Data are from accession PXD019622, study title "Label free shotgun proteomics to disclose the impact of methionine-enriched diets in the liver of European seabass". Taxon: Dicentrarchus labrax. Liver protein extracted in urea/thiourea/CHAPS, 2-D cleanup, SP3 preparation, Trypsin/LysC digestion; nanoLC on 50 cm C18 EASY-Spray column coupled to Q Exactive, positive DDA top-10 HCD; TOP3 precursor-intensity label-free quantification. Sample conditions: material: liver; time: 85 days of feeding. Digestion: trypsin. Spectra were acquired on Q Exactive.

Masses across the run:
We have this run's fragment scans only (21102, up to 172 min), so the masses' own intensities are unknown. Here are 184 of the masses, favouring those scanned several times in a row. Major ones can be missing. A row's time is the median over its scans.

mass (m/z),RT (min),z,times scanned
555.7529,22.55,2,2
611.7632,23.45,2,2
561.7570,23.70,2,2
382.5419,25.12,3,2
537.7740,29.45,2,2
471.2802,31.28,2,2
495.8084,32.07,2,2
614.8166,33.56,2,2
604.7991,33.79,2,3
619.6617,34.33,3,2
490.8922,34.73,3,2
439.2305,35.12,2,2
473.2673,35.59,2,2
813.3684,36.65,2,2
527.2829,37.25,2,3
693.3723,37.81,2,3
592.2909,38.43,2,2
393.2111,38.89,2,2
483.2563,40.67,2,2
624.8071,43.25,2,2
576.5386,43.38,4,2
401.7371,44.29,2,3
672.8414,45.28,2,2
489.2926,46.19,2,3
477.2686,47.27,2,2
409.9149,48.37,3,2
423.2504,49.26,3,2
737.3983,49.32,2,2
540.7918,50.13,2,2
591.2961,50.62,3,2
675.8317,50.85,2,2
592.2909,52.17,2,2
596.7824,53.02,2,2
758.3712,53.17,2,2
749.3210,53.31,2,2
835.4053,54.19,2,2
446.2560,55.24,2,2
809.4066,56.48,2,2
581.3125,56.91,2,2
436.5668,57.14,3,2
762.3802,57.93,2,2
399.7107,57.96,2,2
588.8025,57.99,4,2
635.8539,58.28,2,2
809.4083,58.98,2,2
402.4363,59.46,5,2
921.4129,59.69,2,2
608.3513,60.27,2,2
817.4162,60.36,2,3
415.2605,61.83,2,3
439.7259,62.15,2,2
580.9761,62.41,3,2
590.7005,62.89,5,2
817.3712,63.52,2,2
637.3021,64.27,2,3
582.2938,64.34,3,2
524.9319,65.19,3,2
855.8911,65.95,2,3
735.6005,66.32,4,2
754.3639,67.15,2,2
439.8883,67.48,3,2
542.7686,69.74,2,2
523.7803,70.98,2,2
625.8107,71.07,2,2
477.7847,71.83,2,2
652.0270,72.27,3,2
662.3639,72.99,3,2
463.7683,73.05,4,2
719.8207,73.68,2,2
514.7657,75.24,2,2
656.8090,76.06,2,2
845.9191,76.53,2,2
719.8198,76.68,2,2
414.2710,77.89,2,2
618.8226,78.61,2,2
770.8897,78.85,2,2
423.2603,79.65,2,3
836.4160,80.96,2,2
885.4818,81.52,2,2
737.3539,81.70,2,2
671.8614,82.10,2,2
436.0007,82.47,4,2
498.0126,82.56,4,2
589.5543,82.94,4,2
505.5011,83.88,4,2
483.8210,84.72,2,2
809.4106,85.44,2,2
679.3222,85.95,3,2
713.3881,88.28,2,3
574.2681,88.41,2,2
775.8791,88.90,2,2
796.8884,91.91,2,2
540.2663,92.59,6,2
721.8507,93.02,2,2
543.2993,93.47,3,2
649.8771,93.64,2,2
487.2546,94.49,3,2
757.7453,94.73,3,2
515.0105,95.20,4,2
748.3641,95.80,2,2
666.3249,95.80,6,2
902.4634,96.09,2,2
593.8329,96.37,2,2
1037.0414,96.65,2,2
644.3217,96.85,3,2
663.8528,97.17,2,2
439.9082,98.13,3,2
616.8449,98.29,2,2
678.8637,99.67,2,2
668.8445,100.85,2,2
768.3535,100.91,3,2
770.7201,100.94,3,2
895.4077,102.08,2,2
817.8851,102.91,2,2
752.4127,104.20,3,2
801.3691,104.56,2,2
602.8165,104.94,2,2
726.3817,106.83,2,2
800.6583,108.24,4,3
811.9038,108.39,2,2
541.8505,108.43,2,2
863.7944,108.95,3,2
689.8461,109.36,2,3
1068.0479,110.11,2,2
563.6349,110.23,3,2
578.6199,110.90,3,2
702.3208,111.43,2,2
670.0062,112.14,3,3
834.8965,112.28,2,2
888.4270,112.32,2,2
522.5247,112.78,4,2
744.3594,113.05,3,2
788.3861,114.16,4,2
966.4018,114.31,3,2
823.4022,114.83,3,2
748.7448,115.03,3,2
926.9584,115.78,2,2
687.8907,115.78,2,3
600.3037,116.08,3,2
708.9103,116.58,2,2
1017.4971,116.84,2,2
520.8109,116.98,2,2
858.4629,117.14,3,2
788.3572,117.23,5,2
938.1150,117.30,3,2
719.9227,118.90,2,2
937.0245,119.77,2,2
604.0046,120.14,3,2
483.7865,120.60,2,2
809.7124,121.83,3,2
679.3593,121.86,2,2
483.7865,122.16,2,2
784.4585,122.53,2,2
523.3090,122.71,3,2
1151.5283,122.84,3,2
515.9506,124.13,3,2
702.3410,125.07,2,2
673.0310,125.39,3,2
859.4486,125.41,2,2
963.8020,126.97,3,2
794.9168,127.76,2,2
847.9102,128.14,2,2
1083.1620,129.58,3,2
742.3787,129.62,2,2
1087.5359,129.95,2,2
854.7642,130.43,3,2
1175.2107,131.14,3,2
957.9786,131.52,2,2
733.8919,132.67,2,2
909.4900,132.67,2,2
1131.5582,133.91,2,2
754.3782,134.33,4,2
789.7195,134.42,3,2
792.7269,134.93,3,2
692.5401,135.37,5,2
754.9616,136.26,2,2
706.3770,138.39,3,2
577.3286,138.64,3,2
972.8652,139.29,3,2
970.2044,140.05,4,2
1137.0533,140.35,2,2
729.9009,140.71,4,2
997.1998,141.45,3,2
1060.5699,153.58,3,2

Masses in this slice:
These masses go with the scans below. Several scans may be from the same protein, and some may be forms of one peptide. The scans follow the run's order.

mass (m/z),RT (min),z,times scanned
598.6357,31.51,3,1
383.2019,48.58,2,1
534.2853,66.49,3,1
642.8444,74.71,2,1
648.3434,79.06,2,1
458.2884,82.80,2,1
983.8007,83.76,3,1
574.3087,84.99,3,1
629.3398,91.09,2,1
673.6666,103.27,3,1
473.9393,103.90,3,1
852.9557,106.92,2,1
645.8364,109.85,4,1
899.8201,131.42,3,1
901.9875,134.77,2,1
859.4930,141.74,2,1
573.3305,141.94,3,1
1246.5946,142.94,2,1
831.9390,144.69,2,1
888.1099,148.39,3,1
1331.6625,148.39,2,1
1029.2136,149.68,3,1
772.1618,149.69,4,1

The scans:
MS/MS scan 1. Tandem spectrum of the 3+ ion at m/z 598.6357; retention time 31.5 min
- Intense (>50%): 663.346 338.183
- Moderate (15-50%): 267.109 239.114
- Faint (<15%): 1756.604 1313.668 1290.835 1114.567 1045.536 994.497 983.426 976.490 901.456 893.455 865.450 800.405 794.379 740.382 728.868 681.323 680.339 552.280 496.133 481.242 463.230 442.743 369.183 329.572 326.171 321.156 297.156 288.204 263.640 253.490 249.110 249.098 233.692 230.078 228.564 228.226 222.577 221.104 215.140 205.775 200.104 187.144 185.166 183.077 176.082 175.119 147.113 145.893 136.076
Matched peaks:
  175.119 y1
  338.183 y2
  663.346 y5
  800.405 y6
  901.456 y7
  1114.567 y10
  1313.668 y12
  267.109 b2
  481.242 b4
  552.280 b5
  680.339 b6
  369.183 b7^2
  794.379 b8
  893.455 b9
  994.497 b10
  728.868 b14^2
  321.156 y2-17
  249.098 b2-18
  463.230 b4-18
  976.490 b10-18
  239.114 a2
  865.450 a9
  187.144 int. TI-28
  200.104 int. AQ
  215.140 int. TI
  326.171 int. PID
  136.076 imm(Y)
ID: HETIAQGGVTHPIDYR - very strong

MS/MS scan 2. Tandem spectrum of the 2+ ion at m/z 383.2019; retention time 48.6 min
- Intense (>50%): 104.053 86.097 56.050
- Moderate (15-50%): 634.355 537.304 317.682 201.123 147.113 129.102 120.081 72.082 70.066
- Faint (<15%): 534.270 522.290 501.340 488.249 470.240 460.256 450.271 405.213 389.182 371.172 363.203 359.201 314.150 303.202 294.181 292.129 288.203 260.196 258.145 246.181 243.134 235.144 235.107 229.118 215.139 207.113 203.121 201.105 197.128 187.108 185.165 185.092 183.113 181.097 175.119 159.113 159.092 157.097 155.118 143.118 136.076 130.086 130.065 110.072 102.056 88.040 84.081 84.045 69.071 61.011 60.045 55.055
Matched peaks:
  147.113 y1
  246.181 y2
  303.202 y3
  450.271 y4
  537.304 y5
  634.355 y6
  317.682 y6^2
  129.102 y1-18
  130.086 y1-17
  201.105 a2
  157.097 int. GV
  185.092 int. PS
  207.113 int. SF-28
  235.107 int. SF
  292.129 int. SFG
  389.182 int. PSFG
  488.249 int. PSFGV
  60.045 imm(S)
  70.066 imm(P)
  72.082 imm(V)
  84.081 imm(K-17)
  104.053 imm(M)
  120.081 imm(F)
ID: MPSFGVK - very strong

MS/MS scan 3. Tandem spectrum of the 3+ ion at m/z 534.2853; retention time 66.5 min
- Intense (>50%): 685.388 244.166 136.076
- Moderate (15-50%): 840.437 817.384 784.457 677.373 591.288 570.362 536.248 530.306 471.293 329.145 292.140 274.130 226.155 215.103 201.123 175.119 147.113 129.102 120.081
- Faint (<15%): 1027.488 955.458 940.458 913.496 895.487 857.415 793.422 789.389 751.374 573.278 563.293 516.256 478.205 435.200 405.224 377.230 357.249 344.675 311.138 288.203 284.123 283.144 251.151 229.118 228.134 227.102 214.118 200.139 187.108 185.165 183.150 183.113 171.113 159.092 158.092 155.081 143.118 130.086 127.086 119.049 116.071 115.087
Matched peaks:
  147.113 y1
  244.166 y2
  357.249 y3
  471.293 y4
  570.362 y5
  685.388 y6
  784.457 y7
  913.496 y8
  155.081 b2
  292.140 b3
  405.224 b4
  591.288 b6
  344.675 b7^2
  817.384 b8
  129.102 y1-18
  130.086 y1-17
  226.155 y2-18
  895.487 y8-18
  274.130 b3-18
  516.256 b5-18
  573.278 b6-18
  127.086 a2
  377.230 a4
  563.293 a6
  789.389 a8
  187.108 int. VD-28
  200.139 int. NL-28
  201.123 int. EV-28
  214.118 int. VN
  215.103 int. VD
  227.102 int. PE
  228.134 int. NL
  229.118 int. EV
  251.151 int. HI
  284.123 int. EGP
  329.145 int. DVN
ID: GPHIEGPEVDVNLPK - strong

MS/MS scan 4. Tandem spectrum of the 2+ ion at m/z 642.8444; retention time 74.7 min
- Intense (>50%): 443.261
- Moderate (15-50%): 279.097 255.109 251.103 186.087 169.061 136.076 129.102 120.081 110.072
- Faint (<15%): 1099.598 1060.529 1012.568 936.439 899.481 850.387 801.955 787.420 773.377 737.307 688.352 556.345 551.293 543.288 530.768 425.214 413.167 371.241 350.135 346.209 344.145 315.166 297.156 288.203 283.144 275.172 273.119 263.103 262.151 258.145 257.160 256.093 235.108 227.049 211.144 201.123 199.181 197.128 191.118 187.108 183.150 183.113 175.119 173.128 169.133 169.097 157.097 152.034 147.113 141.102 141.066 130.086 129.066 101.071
Matched peaks:
  147.113 y1
  275.172 y2
  346.209 y3
  443.261 y4
  556.345 y5
  899.481 y8
  1012.568 y9
  1099.598 y10
  186.087 b2
  273.119 b3
  129.102 y1-18
  130.086 y1-17
  257.160 y2-18
  258.145 y2-17
  169.061 b2-17
  255.109 b3-18
  256.093 b3-17
  297.156 int. PAQ
  344.145 int. IDD
  101.071 imm(Q)
ID: GQSIDDLIPAQK - very strong
Probable second peptide in the scan: LSFYETGDVPR (2+, m/z 642.32): y1 175.119, b2 201.123, y3 371.241, y5 543.288, y7 773.377, y8 936.439

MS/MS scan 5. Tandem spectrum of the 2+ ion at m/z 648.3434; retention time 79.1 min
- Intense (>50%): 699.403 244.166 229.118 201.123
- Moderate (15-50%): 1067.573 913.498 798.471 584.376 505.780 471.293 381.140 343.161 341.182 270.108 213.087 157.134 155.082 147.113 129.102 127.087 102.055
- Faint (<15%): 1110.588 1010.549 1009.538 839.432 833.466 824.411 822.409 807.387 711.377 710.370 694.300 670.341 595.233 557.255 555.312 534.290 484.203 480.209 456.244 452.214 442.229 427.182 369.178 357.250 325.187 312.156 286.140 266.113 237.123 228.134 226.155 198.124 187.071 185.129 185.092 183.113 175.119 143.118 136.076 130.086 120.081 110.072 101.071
Matched peaks:
  147.113 y1
  244.166 y2
  357.250 y3
  471.293 y4
  584.376 y5
  699.403 y6
  798.471 y7
  913.498 y8
  1010.549 y9
  505.780 y9^2
  1067.573 y10
  534.290 y10^2
  229.118 b2
  286.140 b3
  129.102 y1-18
  130.086 y1-17
  226.155 y2-18
  480.209 b5-18
  694.300 b7-18
  807.387 b8-18
  201.123 a2
  127.087 int. GP-28
  155.082 int. GP
  185.092 int. PD-28
  187.071 int. EG
  213.087 int. PD
  228.134 int. IN
  270.108 int. GPD
  312.156 int. PDV
  325.187 int. NLP
  343.161 int. DIN
  369.178 int. GPDV
  427.182 int. PDVD
  442.229 int. VDIN
  456.244 int. DINL
  102.055 imm(E)
ID: VEGPDVDINLPK - very strong

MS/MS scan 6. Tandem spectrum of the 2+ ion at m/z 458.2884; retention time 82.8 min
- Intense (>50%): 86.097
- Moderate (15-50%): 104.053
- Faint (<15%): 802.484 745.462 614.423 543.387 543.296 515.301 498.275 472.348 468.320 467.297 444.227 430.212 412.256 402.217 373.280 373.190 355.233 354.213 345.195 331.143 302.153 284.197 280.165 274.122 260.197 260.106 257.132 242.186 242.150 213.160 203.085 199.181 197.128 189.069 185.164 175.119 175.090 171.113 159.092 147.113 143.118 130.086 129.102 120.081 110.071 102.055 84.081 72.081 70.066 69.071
Matched peaks:
  147.113 y1
  260.197 y2
  373.280 y3
  472.348 y4
  543.387 y5
  614.423 y6
  745.462 y7
  802.484 y8
  171.113 b2
  302.153 b3
  373.190 b4
  444.227 b5
  543.296 b6
  129.102 y1-18
  130.086 y1-17
  242.186 y2-18
  143.118 a2
  345.195 a4
  515.301 a6
  175.090 int. MA-28
  185.164 int. VL-28
  189.069 int. GM
  203.085 int. MA
  213.160 int. VL
  242.150 int. AAV
  260.106 int. GMA
  274.122 int. MAA
  284.197 int. AVL
  331.143 int. GMAA
  355.233 int. AAVL
  72.081 imm(V)
  84.081 imm(K-17)
  86.097 imm(L/I)
  104.053 imm(M)
ID: IGMAAVLLK - very strong

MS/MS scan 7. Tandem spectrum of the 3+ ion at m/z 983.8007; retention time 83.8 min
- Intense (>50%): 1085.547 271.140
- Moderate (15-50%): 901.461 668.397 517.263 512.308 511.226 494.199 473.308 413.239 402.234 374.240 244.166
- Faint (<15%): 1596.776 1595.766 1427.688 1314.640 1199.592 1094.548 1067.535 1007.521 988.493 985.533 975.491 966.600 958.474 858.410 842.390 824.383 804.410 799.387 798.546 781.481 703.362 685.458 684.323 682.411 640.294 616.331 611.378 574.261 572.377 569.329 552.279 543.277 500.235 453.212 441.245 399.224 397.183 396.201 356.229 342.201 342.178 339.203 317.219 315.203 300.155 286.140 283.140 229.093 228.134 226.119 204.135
Matched peaks:
  244.166 y2
  315.203 y3
  402.234 y4
  517.263 y5
  616.331 y6
  703.362 y7
  804.410 y8
  901.461 y9
  988.493 y10
  1085.547 y11
  543.277 y11^2
  1199.592 y12
  1427.688 y14
  1595.766 y16
  271.140 b3
  441.245 b5
  975.491 b11
  500.235 y5-17
  300.155 y6-17^2
  1067.535 y11-18
  552.279 b7-17
  858.410 b10-18
  228.134 int. NI
  229.093 int. NN
  283.140 int. PAN
  286.140 int. SPT
  342.178 int. NIGG
  397.183 int. PANN
  511.226 int. PANNN
  1596.776 y16 isotope
ID: GVNIGGAGSYVYDTPANNNPSPTSVDSAPK - very strong

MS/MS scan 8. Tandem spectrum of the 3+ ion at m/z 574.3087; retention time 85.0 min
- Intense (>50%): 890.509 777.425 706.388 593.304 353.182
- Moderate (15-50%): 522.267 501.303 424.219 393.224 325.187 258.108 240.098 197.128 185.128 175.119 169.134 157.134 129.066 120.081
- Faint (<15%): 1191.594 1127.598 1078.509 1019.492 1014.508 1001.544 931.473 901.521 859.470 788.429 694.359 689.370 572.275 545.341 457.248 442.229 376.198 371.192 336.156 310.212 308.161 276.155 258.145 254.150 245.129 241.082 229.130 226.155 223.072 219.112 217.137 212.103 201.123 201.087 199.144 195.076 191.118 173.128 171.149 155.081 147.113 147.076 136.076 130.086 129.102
Matched peaks:
  175.119 y1
  545.341 y4
  788.429 y7
  859.470 y8
  1019.492 y9
  201.123 b2
  931.473 b9
  173.128 a2
  120.081 imm(F)
ID: SLVPGVFC[Carbamidomethyl]AGADLKER via the M+2 peak - weak

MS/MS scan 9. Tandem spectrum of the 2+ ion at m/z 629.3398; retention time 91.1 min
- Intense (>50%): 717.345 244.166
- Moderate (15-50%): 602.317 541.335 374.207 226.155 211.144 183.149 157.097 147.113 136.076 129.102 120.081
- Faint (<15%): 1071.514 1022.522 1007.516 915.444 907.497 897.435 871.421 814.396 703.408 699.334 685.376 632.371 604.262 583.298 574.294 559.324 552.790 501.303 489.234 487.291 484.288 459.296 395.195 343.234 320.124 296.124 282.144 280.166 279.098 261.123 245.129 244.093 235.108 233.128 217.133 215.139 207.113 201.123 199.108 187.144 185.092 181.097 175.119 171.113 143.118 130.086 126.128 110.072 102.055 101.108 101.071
Matched peaks: -
ID: no confident match

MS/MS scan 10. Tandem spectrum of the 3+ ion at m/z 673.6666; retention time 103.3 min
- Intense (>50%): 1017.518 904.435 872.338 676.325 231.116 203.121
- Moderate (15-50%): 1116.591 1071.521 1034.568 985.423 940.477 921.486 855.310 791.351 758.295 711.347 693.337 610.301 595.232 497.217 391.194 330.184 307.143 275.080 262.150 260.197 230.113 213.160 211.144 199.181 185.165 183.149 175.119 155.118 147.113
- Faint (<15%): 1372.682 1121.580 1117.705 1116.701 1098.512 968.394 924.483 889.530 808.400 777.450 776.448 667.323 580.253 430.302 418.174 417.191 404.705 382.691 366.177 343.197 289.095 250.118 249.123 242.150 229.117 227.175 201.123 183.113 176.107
Matched peaks:
  147.113 y1
  307.143 y2
  595.232 y4
  758.295 y5
  872.338 y6
  985.423 y7
  1098.512 y8
  229.117 b2
  366.177 b3
  497.217 b4
  610.301 b5
  711.347 b6
  808.400 b7
  404.705 b7^2
  921.486 b8
  1034.568 b9
  417.191 y3-18
  418.174 y3-17
  855.310 y6-17
  968.394 y7-17
  693.337 b6-18
  201.123 a2
ID: LDHMITPLLLNYC[Carbamidomethyl]QC[Carbamidomethyl]K - very strong

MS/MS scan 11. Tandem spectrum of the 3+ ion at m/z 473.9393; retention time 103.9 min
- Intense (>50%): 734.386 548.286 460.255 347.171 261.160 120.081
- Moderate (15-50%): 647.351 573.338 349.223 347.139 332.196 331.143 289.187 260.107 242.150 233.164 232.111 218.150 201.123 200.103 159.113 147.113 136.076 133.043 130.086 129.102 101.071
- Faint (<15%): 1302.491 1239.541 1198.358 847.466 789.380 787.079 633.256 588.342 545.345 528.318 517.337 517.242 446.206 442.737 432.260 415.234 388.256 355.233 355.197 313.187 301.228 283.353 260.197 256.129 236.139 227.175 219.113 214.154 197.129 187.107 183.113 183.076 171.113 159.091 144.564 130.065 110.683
Matched peaks:
  147.113 y1
  218.150 y2
  289.187 y3
  388.256 y4
  548.286 y5
  647.351 y6
  734.386 y7
  847.466 y8
  261.160 b2
  332.196 b3
  460.255 b4
  573.338 b5
  129.102 y1-18
  130.086 y1-17
  201.123 y2-17
  415.234 y8-18^2
  233.164 a2
  432.260 a4
  545.345 a5
  159.113 int. SV-28
  171.113 int. VA
  187.107 int. SV
  200.103 int. AQ
  214.154 int. QI-28
  219.113 int. FA
  227.175 int. II
  232.111 int. VC[Carbamidomethyl]-28
  242.150 int. QI
  260.107 int. VC[Carbamidomethyl]
  313.187 int. AQI
  331.143 int. C[Carbamidomethyl]VA
  347.139 int. SVC[Carbamidomethyl]
  347.171 int. FAQ
  355.233 int. QII
  446.206 int. SVC[Carbamidomethyl]V
  101.071 imm(Q)
  120.081 imm(F)
  133.043 imm(C(cam))
ID: IFAQIISVC[Carbamidomethyl]VAAK - very strong

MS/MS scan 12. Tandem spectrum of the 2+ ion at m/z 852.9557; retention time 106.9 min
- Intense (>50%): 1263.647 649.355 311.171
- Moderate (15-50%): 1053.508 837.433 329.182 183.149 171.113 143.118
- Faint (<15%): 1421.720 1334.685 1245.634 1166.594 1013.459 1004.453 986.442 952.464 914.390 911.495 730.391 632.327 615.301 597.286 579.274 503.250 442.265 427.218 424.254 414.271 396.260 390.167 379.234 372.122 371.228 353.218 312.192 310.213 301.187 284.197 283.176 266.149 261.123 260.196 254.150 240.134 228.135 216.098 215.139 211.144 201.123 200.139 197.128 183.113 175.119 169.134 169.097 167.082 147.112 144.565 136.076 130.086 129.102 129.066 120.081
Matched peaks:
  147.112 y1
  260.196 y2
  649.355 y5
  837.433 y7
  952.464 y8
  1053.508 y9
  1166.594 y10
  1263.647 y11
  632.327 y11^2
  1334.685 y12
  1421.720 y13
  171.113 b2
  284.197 b3
  371.228 b4
  442.265 b5
  129.102 y1-18
  130.086 y1-17
  1245.634 y11-18
  353.218 b4-18
  424.254 b5-18
  143.118 a2
  414.271 a5
  169.097 int. AP
  183.113 int. LS-18
  183.149 int. PI-28
  197.128 int. IT-18
  201.123 int. LS
  211.144 int. PI
  215.139 int. IT
  261.123 int. PY
  312.192 int. PIT
  390.167 int. PYE
  427.218 int. PITD
  503.250 int. PYEL
  615.301 int. PITDST
  136.076 imm(Y)
ID: GLLSAPITDSTPYELK - very strong

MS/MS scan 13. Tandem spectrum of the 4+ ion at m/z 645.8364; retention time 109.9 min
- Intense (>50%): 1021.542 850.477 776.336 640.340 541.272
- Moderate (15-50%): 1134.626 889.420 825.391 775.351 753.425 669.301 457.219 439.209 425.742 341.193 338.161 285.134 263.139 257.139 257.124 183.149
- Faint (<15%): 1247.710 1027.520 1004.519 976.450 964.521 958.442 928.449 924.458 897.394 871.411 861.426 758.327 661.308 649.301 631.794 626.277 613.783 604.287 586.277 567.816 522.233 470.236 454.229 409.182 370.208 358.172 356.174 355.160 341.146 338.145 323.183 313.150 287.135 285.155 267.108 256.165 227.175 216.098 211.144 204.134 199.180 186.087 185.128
Matched peaks:
  204.134 y2
  341.193 y3
  470.236 y4
  541.272 y5
  640.340 y6
  753.425 y7
  850.477 y8
  425.742 y8^2
  964.521 y9
  1021.542 y10
  1134.626 y11
  567.816 y11^2
  1247.710 y12
  285.134 b2
  356.174 b3
  457.219 b4
  604.287 b5
  661.308 b6
  776.336 b7
  889.420 b8
  976.450 b9
  631.794 b12^2
  323.183 y3-18
  1004.519 y10-17
  338.161 b3-18
  439.209 b4-18
  586.277 b5-18
  758.327 b7-18
  871.411 b8-18
  958.442 b9-18
  257.139 a2
  861.426 a8
  183.149 int. PL-28
  185.128 int. AI
  186.087 int. NA
  199.180 int. IL-28
  211.144 int. PL
  216.098 int. TN
  227.175 int. IL
  256.165 int. AAI
  257.124 int. NAA
  267.108 int. EH
  285.155 int. LGN
  287.135 int. TNA
  338.145 int. AEH
  358.172 int. TNAA
  370.208 int. NAAI
ID: HFATFGN[Deamidated]LSTNAAILGNPLVAEHGK - very strong

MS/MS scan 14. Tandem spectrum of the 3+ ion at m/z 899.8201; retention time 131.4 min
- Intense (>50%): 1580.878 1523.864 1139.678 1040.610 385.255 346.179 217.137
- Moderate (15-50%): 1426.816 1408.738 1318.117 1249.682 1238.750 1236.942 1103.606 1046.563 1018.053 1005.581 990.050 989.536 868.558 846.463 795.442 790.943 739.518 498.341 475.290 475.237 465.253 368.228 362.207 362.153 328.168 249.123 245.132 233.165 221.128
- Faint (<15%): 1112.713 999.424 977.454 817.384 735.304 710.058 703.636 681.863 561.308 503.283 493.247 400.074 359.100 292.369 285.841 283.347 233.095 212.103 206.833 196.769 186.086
Matched peaks:
  385.255 y3
  498.341 y4
  739.518 y6
  868.558 y7
  1040.610 y9
  1139.678 y10
  1238.750 y11
  1426.816 y13
  1523.864 y14
  1580.878 y15
  790.943 y15^2
  989.536 y19^2
  1018.053 y20^2
  1046.563 y21^2
  245.132 b2
  346.179 b3
  493.247 b4
  368.228 y3-17
  846.463 y16-17^2
  328.168 b3-18
  475.237 b4-18
  217.137 a2
  465.253 a4
  186.086 int. QG
  212.103 int. GGP
  221.128 int. TF-28
  233.095 int. MT
  249.123 int. TF
  362.207 int. TFI
ID: IMTFIGGPATQGPGMVVGDELKIPIR - very strong

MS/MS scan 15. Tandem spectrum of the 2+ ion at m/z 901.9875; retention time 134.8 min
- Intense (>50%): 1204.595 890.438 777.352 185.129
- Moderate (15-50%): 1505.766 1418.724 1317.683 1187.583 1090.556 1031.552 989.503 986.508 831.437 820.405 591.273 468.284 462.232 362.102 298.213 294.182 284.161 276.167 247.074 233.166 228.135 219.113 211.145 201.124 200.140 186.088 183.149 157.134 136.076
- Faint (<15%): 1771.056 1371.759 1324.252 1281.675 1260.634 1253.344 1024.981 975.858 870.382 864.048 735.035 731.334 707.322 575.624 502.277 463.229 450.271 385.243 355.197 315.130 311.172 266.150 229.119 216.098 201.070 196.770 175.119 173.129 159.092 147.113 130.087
Matched peaks:
  175.119 y1
  276.167 y2
  462.232 y4
  591.273 y5
  777.352 y6
  890.438 y7
  989.503 y8
  1090.556 y9
  1204.595 y10
  1317.683 y11
  1418.724 y12
  1505.766 y13
  185.129 b2
  298.213 b3
  385.243 b4
  468.284 b5-18
  157.134 a2
  173.129 int. LS-28
  200.140 int. LN-28
  201.124 int. LS
  216.098 int. NT
  228.135 int. LN
  159.092 imm(W)
ID: ALLSTLNTVLWEGETR - very strong

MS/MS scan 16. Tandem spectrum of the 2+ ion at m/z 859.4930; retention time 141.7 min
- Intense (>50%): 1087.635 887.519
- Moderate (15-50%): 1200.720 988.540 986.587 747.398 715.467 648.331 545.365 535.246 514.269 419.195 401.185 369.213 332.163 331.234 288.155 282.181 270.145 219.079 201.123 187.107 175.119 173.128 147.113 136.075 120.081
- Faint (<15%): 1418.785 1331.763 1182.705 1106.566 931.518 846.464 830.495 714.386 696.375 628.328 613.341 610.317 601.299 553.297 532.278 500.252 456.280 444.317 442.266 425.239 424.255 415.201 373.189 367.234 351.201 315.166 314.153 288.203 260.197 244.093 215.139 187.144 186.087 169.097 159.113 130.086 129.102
Matched peaks:
  147.113 y1
  260.197 y2
  331.234 y3
  444.317 y4
  545.365 y5
  715.467 y7
  830.495 y8
  887.519 y9
  986.587 y10
  1087.635 y11
  1200.720 y12
  1331.763 y13
  1418.785 y14
  187.107 b2
  129.102 y1-18
  130.086 y1-17
  1182.705 y12-18
  169.097 b2-18
  282.181 b3-18
  369.213 b4-18
  500.252 b5-18
  613.341 b6-18
  714.386 b7-18
  159.113 a2
  173.128 int. SL-28
  187.144 int. LT-28
  201.123 int. SL
  215.139 int. LT
  219.079 int. SM
  270.145 int. SLS-18
  288.155 int. SLS
  314.153 int. LSM-18
  332.163 int. LSM
  419.195 int. SLSM
ID: VSLSMLTVGDGLTLAIK - very strong

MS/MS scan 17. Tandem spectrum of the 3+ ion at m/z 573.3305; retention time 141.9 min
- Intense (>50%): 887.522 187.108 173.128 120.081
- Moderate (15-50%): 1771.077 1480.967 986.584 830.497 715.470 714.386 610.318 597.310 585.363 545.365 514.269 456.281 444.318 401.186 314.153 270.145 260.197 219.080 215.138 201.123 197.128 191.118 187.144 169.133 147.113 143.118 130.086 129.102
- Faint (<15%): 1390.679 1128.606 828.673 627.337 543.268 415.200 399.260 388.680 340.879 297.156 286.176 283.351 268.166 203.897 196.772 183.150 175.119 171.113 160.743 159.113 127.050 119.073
Same neutral mass as scan 16, at another charge and at about the same time. Shared peaks include that scan's y1, y2, y4, y5, y7, y8, y9 and y10.
Matched peaks:
  147.113 y1
  260.197 y2
  444.318 y4
  545.365 y5
  715.470 y7
  830.497 y8
  887.522 y9
  986.584 y10
  187.108 b2
  129.102 y1-18
  130.086 y1-17
  714.386 b7-18
  159.113 a2
  268.166 int. TLA-18
  286.176 int. TLA
  399.260 int. LTLA
ID: VSLSMLTVGDGLTLAIK - very strong

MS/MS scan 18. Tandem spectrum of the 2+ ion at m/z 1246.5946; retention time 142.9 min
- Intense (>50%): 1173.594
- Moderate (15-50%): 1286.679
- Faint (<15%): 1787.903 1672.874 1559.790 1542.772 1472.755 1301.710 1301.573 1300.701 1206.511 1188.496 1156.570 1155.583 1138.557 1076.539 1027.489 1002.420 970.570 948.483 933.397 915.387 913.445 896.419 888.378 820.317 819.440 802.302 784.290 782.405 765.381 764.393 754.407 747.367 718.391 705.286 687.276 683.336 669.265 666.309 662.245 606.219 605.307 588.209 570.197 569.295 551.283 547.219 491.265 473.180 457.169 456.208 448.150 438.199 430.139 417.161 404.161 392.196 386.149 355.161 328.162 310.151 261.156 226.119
Matched peaks:
  261.156 y2
  392.196 y3
  491.265 y4
  605.307 y5
  718.391 y6
  819.440 y7
  948.483 y8
  1076.539 y9
  1173.594 y10
  1286.679 y11
  1472.755 y12
  1559.790 y13
  1672.874 y14
  1787.903 y15
  404.161 b5
  606.219 b7
  705.286 b8
  820.317 b9
  933.397 b10
  1206.511 b12
  1155.583 y10-18
  1156.570 y10-17
  1542.772 y13-17
  386.149 b5-18
  473.180 b6-18
  588.209 b7-18
  687.276 b8-18
  802.302 b9-18
  915.387 b10-18
  1002.420 b11-18
  1188.496 b12-18
  1301.573 b13-18
  226.119 int. PQ
  355.161 int. PQE
  417.161 int. SDVD
  456.208 int. PQET
  569.295 int. PQETL
  683.336 int. PQETLN
ID: GTGGMSDVDISWIPQETLNVMNK - very strong

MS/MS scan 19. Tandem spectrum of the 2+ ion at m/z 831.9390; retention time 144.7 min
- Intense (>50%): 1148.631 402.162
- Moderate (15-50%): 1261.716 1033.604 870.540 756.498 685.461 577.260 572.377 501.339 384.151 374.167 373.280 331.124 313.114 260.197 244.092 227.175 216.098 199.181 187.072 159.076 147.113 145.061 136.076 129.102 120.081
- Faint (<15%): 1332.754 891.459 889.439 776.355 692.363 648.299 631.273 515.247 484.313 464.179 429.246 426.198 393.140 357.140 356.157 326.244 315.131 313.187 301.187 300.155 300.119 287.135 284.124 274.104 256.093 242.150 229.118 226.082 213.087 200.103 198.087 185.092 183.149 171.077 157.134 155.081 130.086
Matched peaks:
  147.113 y1
  260.197 y2
  373.280 y3
  501.339 y4
  572.377 y5
  685.461 y6
  756.498 y7
  870.540 y8
  1033.604 y9
  1148.631 y10
  1261.716 y11
  1332.754 y12
  187.072 b2
  274.104 b3
  331.124 b4
  402.162 b5
  515.247 b6
  129.102 y1-18
  130.086 y1-17
  484.313 y4-17
  256.093 b3-18
  313.114 b4-18
  384.151 b5-18
  159.076 a2
  374.167 a5
  145.061 int. SG
  198.087 int. ASG-18
  199.181 int. LL-28
  200.103 int. AQ
  216.098 int. ASG
  227.175 int. LL
  229.118 int. ID
  242.150 int. QL
  287.135 int. ASGA
  300.155 int. AID
  313.187 int. LAQ
  393.140 int. DYN
  464.179 int. DYNA
  136.076 imm(Y)
ID: DASGAIDYNALAQLLK - very strong

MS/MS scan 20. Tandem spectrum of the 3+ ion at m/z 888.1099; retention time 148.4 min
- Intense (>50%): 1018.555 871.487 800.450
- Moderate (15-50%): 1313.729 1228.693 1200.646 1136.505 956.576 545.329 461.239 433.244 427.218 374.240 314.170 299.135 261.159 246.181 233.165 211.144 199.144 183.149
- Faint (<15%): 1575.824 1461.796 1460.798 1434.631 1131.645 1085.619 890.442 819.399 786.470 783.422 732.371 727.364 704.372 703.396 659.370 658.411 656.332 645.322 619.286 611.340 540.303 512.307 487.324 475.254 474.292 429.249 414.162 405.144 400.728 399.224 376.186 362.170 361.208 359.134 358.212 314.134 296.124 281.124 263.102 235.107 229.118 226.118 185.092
Matched peaks:
  487.324 y4
  703.396 y6
  800.450 y7
  400.728 y7^2
  871.487 y8
  1018.555 y9
  1131.645 y10
  1228.693 y11
  261.159 b2
  374.240 b3
  732.371 b6
  819.399 b7
  890.442 b8
  1136.505 b10
  1434.631 b13
  783.422 y7-17
  233.165 a2
  704.372 a6
  183.149 int. PL-28
  185.092 int. PS
  211.144 int. PL
  229.118 int. ID
  281.124 int. PSN-18
  296.124 int. PSE-18
  299.135 int. PSN
  314.134 int. PSE
  358.212 int. PLF
  359.134 int. DGW
  399.224 int. IIDG
  405.144 int. SAMD
  414.162 int. DPSN
  427.218 int. PSEL
  429.249 int. PLFA
  540.303 int. PSELL
ID: FIIDGWSAMDPSNPLFAPSELLNK - very strong

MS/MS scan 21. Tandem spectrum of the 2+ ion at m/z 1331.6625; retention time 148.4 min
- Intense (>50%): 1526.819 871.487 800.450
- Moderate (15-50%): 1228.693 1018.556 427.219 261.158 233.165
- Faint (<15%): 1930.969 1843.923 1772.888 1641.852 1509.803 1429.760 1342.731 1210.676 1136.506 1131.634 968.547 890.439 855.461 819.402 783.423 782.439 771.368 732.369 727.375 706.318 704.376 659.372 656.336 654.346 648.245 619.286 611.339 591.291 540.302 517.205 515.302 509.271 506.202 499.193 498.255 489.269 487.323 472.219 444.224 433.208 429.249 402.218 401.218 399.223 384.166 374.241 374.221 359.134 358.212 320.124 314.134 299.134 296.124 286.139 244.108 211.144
Same neutral mass as scan 20, in a different charge state and at about the same time. Recurring here: that scan's b8, b10, y4, y7, y8, y9, y10 and y11.
Matched peaks:
  487.323 y4
  800.450 y7
  871.487 y8
  1018.556 y9
  1131.634 y10
  1228.693 y11
  1342.731 y12
  1429.760 y13
  1526.819 y14
  1641.852 y15
  1772.888 y16
  1843.923 y17
  1930.969 y18
  261.158 b2
  374.241 b3
  489.269 b4
  732.369 b6
  819.402 b7
  890.439 b8
  1136.506 b10
  782.439 y7-18
  783.423 y7-17
  1210.676 y11-18
  1509.803 y14-17
  233.165 a2
  704.376 a6
  211.144 int. PL
  244.108 int. GW
  286.139 int. IDG
  296.124 int. PSE-18
  299.134 int. PSN
  314.134 int. PSE
  358.212 int. PLF
  359.134 int. DGW
  399.223 int. IIDG
  427.219 int. PSEL
  429.249 int. PLFA
  472.219 int. IDGW
  509.271 int. PSNPL
  540.302 int. PSELL
  654.346 int. PSELLN
  656.336 int. PSNPLF
ID: FIIDGWSAMDPSNPLFAPSELLNK - very strong

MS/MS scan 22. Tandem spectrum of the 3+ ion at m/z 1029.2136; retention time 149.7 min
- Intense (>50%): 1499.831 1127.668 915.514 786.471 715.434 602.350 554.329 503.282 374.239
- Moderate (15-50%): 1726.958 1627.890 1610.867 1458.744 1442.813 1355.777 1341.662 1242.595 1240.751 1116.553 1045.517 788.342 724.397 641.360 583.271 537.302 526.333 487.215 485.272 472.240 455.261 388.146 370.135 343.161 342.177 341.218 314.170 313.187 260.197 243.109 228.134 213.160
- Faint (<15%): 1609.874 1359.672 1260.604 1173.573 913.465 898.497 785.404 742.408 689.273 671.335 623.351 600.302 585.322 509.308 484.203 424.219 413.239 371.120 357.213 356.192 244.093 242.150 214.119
Matched peaks:
  260.197 y2
  374.239 y3
  503.282 y4
  602.350 y5
  715.434 y6
  786.471 y7
  915.514 y8
  1127.668 y10
  1240.751 y11
  1355.777 y12
  1442.813 y13
  1499.831 y14
  1627.890 y15
  1726.958 y16
  213.160 b2
  341.218 b3
  455.261 b4
  554.329 b5
  641.360 b6
  742.408 b7
  1045.517 b10
  1116.553 b11
  1173.573 b12
  1260.604 b13
  1359.672 b14
  1458.744 b15
  357.213 y3-17
  485.272 y4-18
  585.322 y5-17
  1609.874 y15-18
  1610.867 y15-17
  537.302 b5-17
  623.351 b6-18
  724.397 b7-18
  913.465 b9-17
  1242.595 b13-18
  1341.662 b14-18
  526.333 a5
  214.119 int. NV
  228.134 int. VQ
  242.150 int. LQ
  243.109 int. QN
  244.093 int. EN
  314.170 int. LEA
  342.177 int. QNV
  343.161 int. VEN
  356.192 int. LQN
  388.146 int. QGSD
  413.239 int. VLEA
ID: VLQNVSTSTDAGSVVQGSDLVLEAIVENLK - very strong

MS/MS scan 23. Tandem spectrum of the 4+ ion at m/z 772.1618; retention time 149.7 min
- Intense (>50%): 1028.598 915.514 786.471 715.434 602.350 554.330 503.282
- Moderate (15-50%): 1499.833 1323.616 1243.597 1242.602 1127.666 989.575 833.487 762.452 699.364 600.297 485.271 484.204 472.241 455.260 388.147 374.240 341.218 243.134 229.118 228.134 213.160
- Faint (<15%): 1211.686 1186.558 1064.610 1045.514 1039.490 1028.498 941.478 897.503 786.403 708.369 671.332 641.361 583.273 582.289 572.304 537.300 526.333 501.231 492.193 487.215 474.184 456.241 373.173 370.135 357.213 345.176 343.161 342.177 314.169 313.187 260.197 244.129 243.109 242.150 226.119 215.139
Same neutral mass as scan 22, at another charge and at about the same time. Recurring here: that scan's y3, y4, y5, y6, y7, y8, y10 and y14.
Matched peaks:
  260.197 y2
  374.240 y3
  503.282 y4
  602.350 y5
  715.434 y6
  786.471 y7
  915.514 y8
  1028.598 y9
  1127.666 y10
  1499.833 y14
  213.160 b2
  341.218 b3
  455.260 b4
  554.330 b5
  641.361 b6
  1045.514 b10
  357.213 y3-17
  485.271 y4-18
  897.503 y8-18
  537.300 b5-17
  1028.498 b10-17
  1242.602 b13-18
  526.333 a5
  215.139 int. LE-28
  226.119 int. GSV-18
  228.134 int. VQ
  229.118 int. DL
  242.150 int. LQ
  243.109 int. QN
  243.134 int. LE
  244.129 int. GSV
  314.169 int. LEA
  342.177 int. QNV
  343.161 int. VEN
  373.173 int. GSDL
  388.147 int. QGSD
  1243.597 b13-18 isotope
ID: VLQNVSTSTDAGSVVQGSDLVLEAIVENLK - very strong

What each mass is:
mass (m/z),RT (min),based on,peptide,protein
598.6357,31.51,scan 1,HETIAQGGVTHPIDYR,VAT1
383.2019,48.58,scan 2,MPSFGVK,PDZ domain-containing protein (A0A8P4KK15)
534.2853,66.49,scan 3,GPHIEGPEVDVNLPK,PDZ domain-containing protein (A0A8P4KK15)
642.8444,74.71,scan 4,GQSIDDLIPAQK,CKB
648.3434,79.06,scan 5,VEGPDVDINLPK,PDZ domain-containing protein (A0A8P4KK15)
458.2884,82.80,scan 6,IGMAAVLLK,long-chain-fatty-acid--CoA ligase (A0A8C4EJM4)
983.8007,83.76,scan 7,GVNIGGAGSYVYDTPANNNPSPTSVDSAPK,Cysteine-rich protein 2 (A0A8C4F349)
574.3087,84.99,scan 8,SLVPGVFC[Carbamidomethyl]AGADLKER via the M+2 peak (only a guess),"echdc2, if the peptide is right"
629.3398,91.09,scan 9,not assigned,-
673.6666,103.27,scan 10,LDHMITPLLLNYC[Carbamidomethyl]QC[Carbamidomethyl]K,aip
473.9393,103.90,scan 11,IFAQIISVC[Carbamidomethyl]VAAK,hbba1
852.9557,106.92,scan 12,GLLSAPITDSTPYELK,N-acyl-aromatic-L-amino acid amidohydrolase (A0A8C4E6Q7)
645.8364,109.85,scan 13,HFATFGN[Deamidated]LSTNAAILGNPLVAEHGK,a variant or close relative of hbba1
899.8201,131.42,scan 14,IMTFIGGPATQGPGMVVGDELKIPIR,sec23a
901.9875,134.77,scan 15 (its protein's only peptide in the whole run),ALLSTLNTVLWEGETR,gak (rests on one peptide)
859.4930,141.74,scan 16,VSLSMLTVGDGLTLAIK,COMTD1
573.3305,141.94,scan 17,VSLSMLTVGDGLTLAIK,COMTD1
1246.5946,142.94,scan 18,GTGGMSDVDISWIPQETLNVMNK,Translocon-associated protein subunit alpha (A0A8P4GLF3)
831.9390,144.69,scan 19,DASGAIDYNALAQLLK,phka1a
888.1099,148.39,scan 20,FIIDGWSAMDPSNPLFAPSELLNK,hadh
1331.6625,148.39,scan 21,FIIDGWSAMDPSNPLFAPSELLNK,hadh
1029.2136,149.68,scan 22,VLQNVSTSTDAGSVVQGSDLVLEAIVENLK,hadh
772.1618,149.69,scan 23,VLQNVSTSTDAGSVVQGSDLVLEAIVENLK,hadh

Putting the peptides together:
- Scans 2, 3 and 5: 3 peptides of PDZ domain-containing protein (A0A8P4KK15). These scans cover residues 994-1000, 1242-1253 and 2499-2513 of its 6551 residues.
- Scans 11 and 13: 2 peptides of Ba1 globin, like (hbba1, A0A8C4DPK7) or of its close relatives.
- Scans 20, 21, 22 and 23: 2 peptides of Hydroxyacyl-coenzyme A dehydrogenase, mitochondrial (hadh, A0A8C4ENF5). These scans cover residues 91-120 and 267-290 of its 314 residues.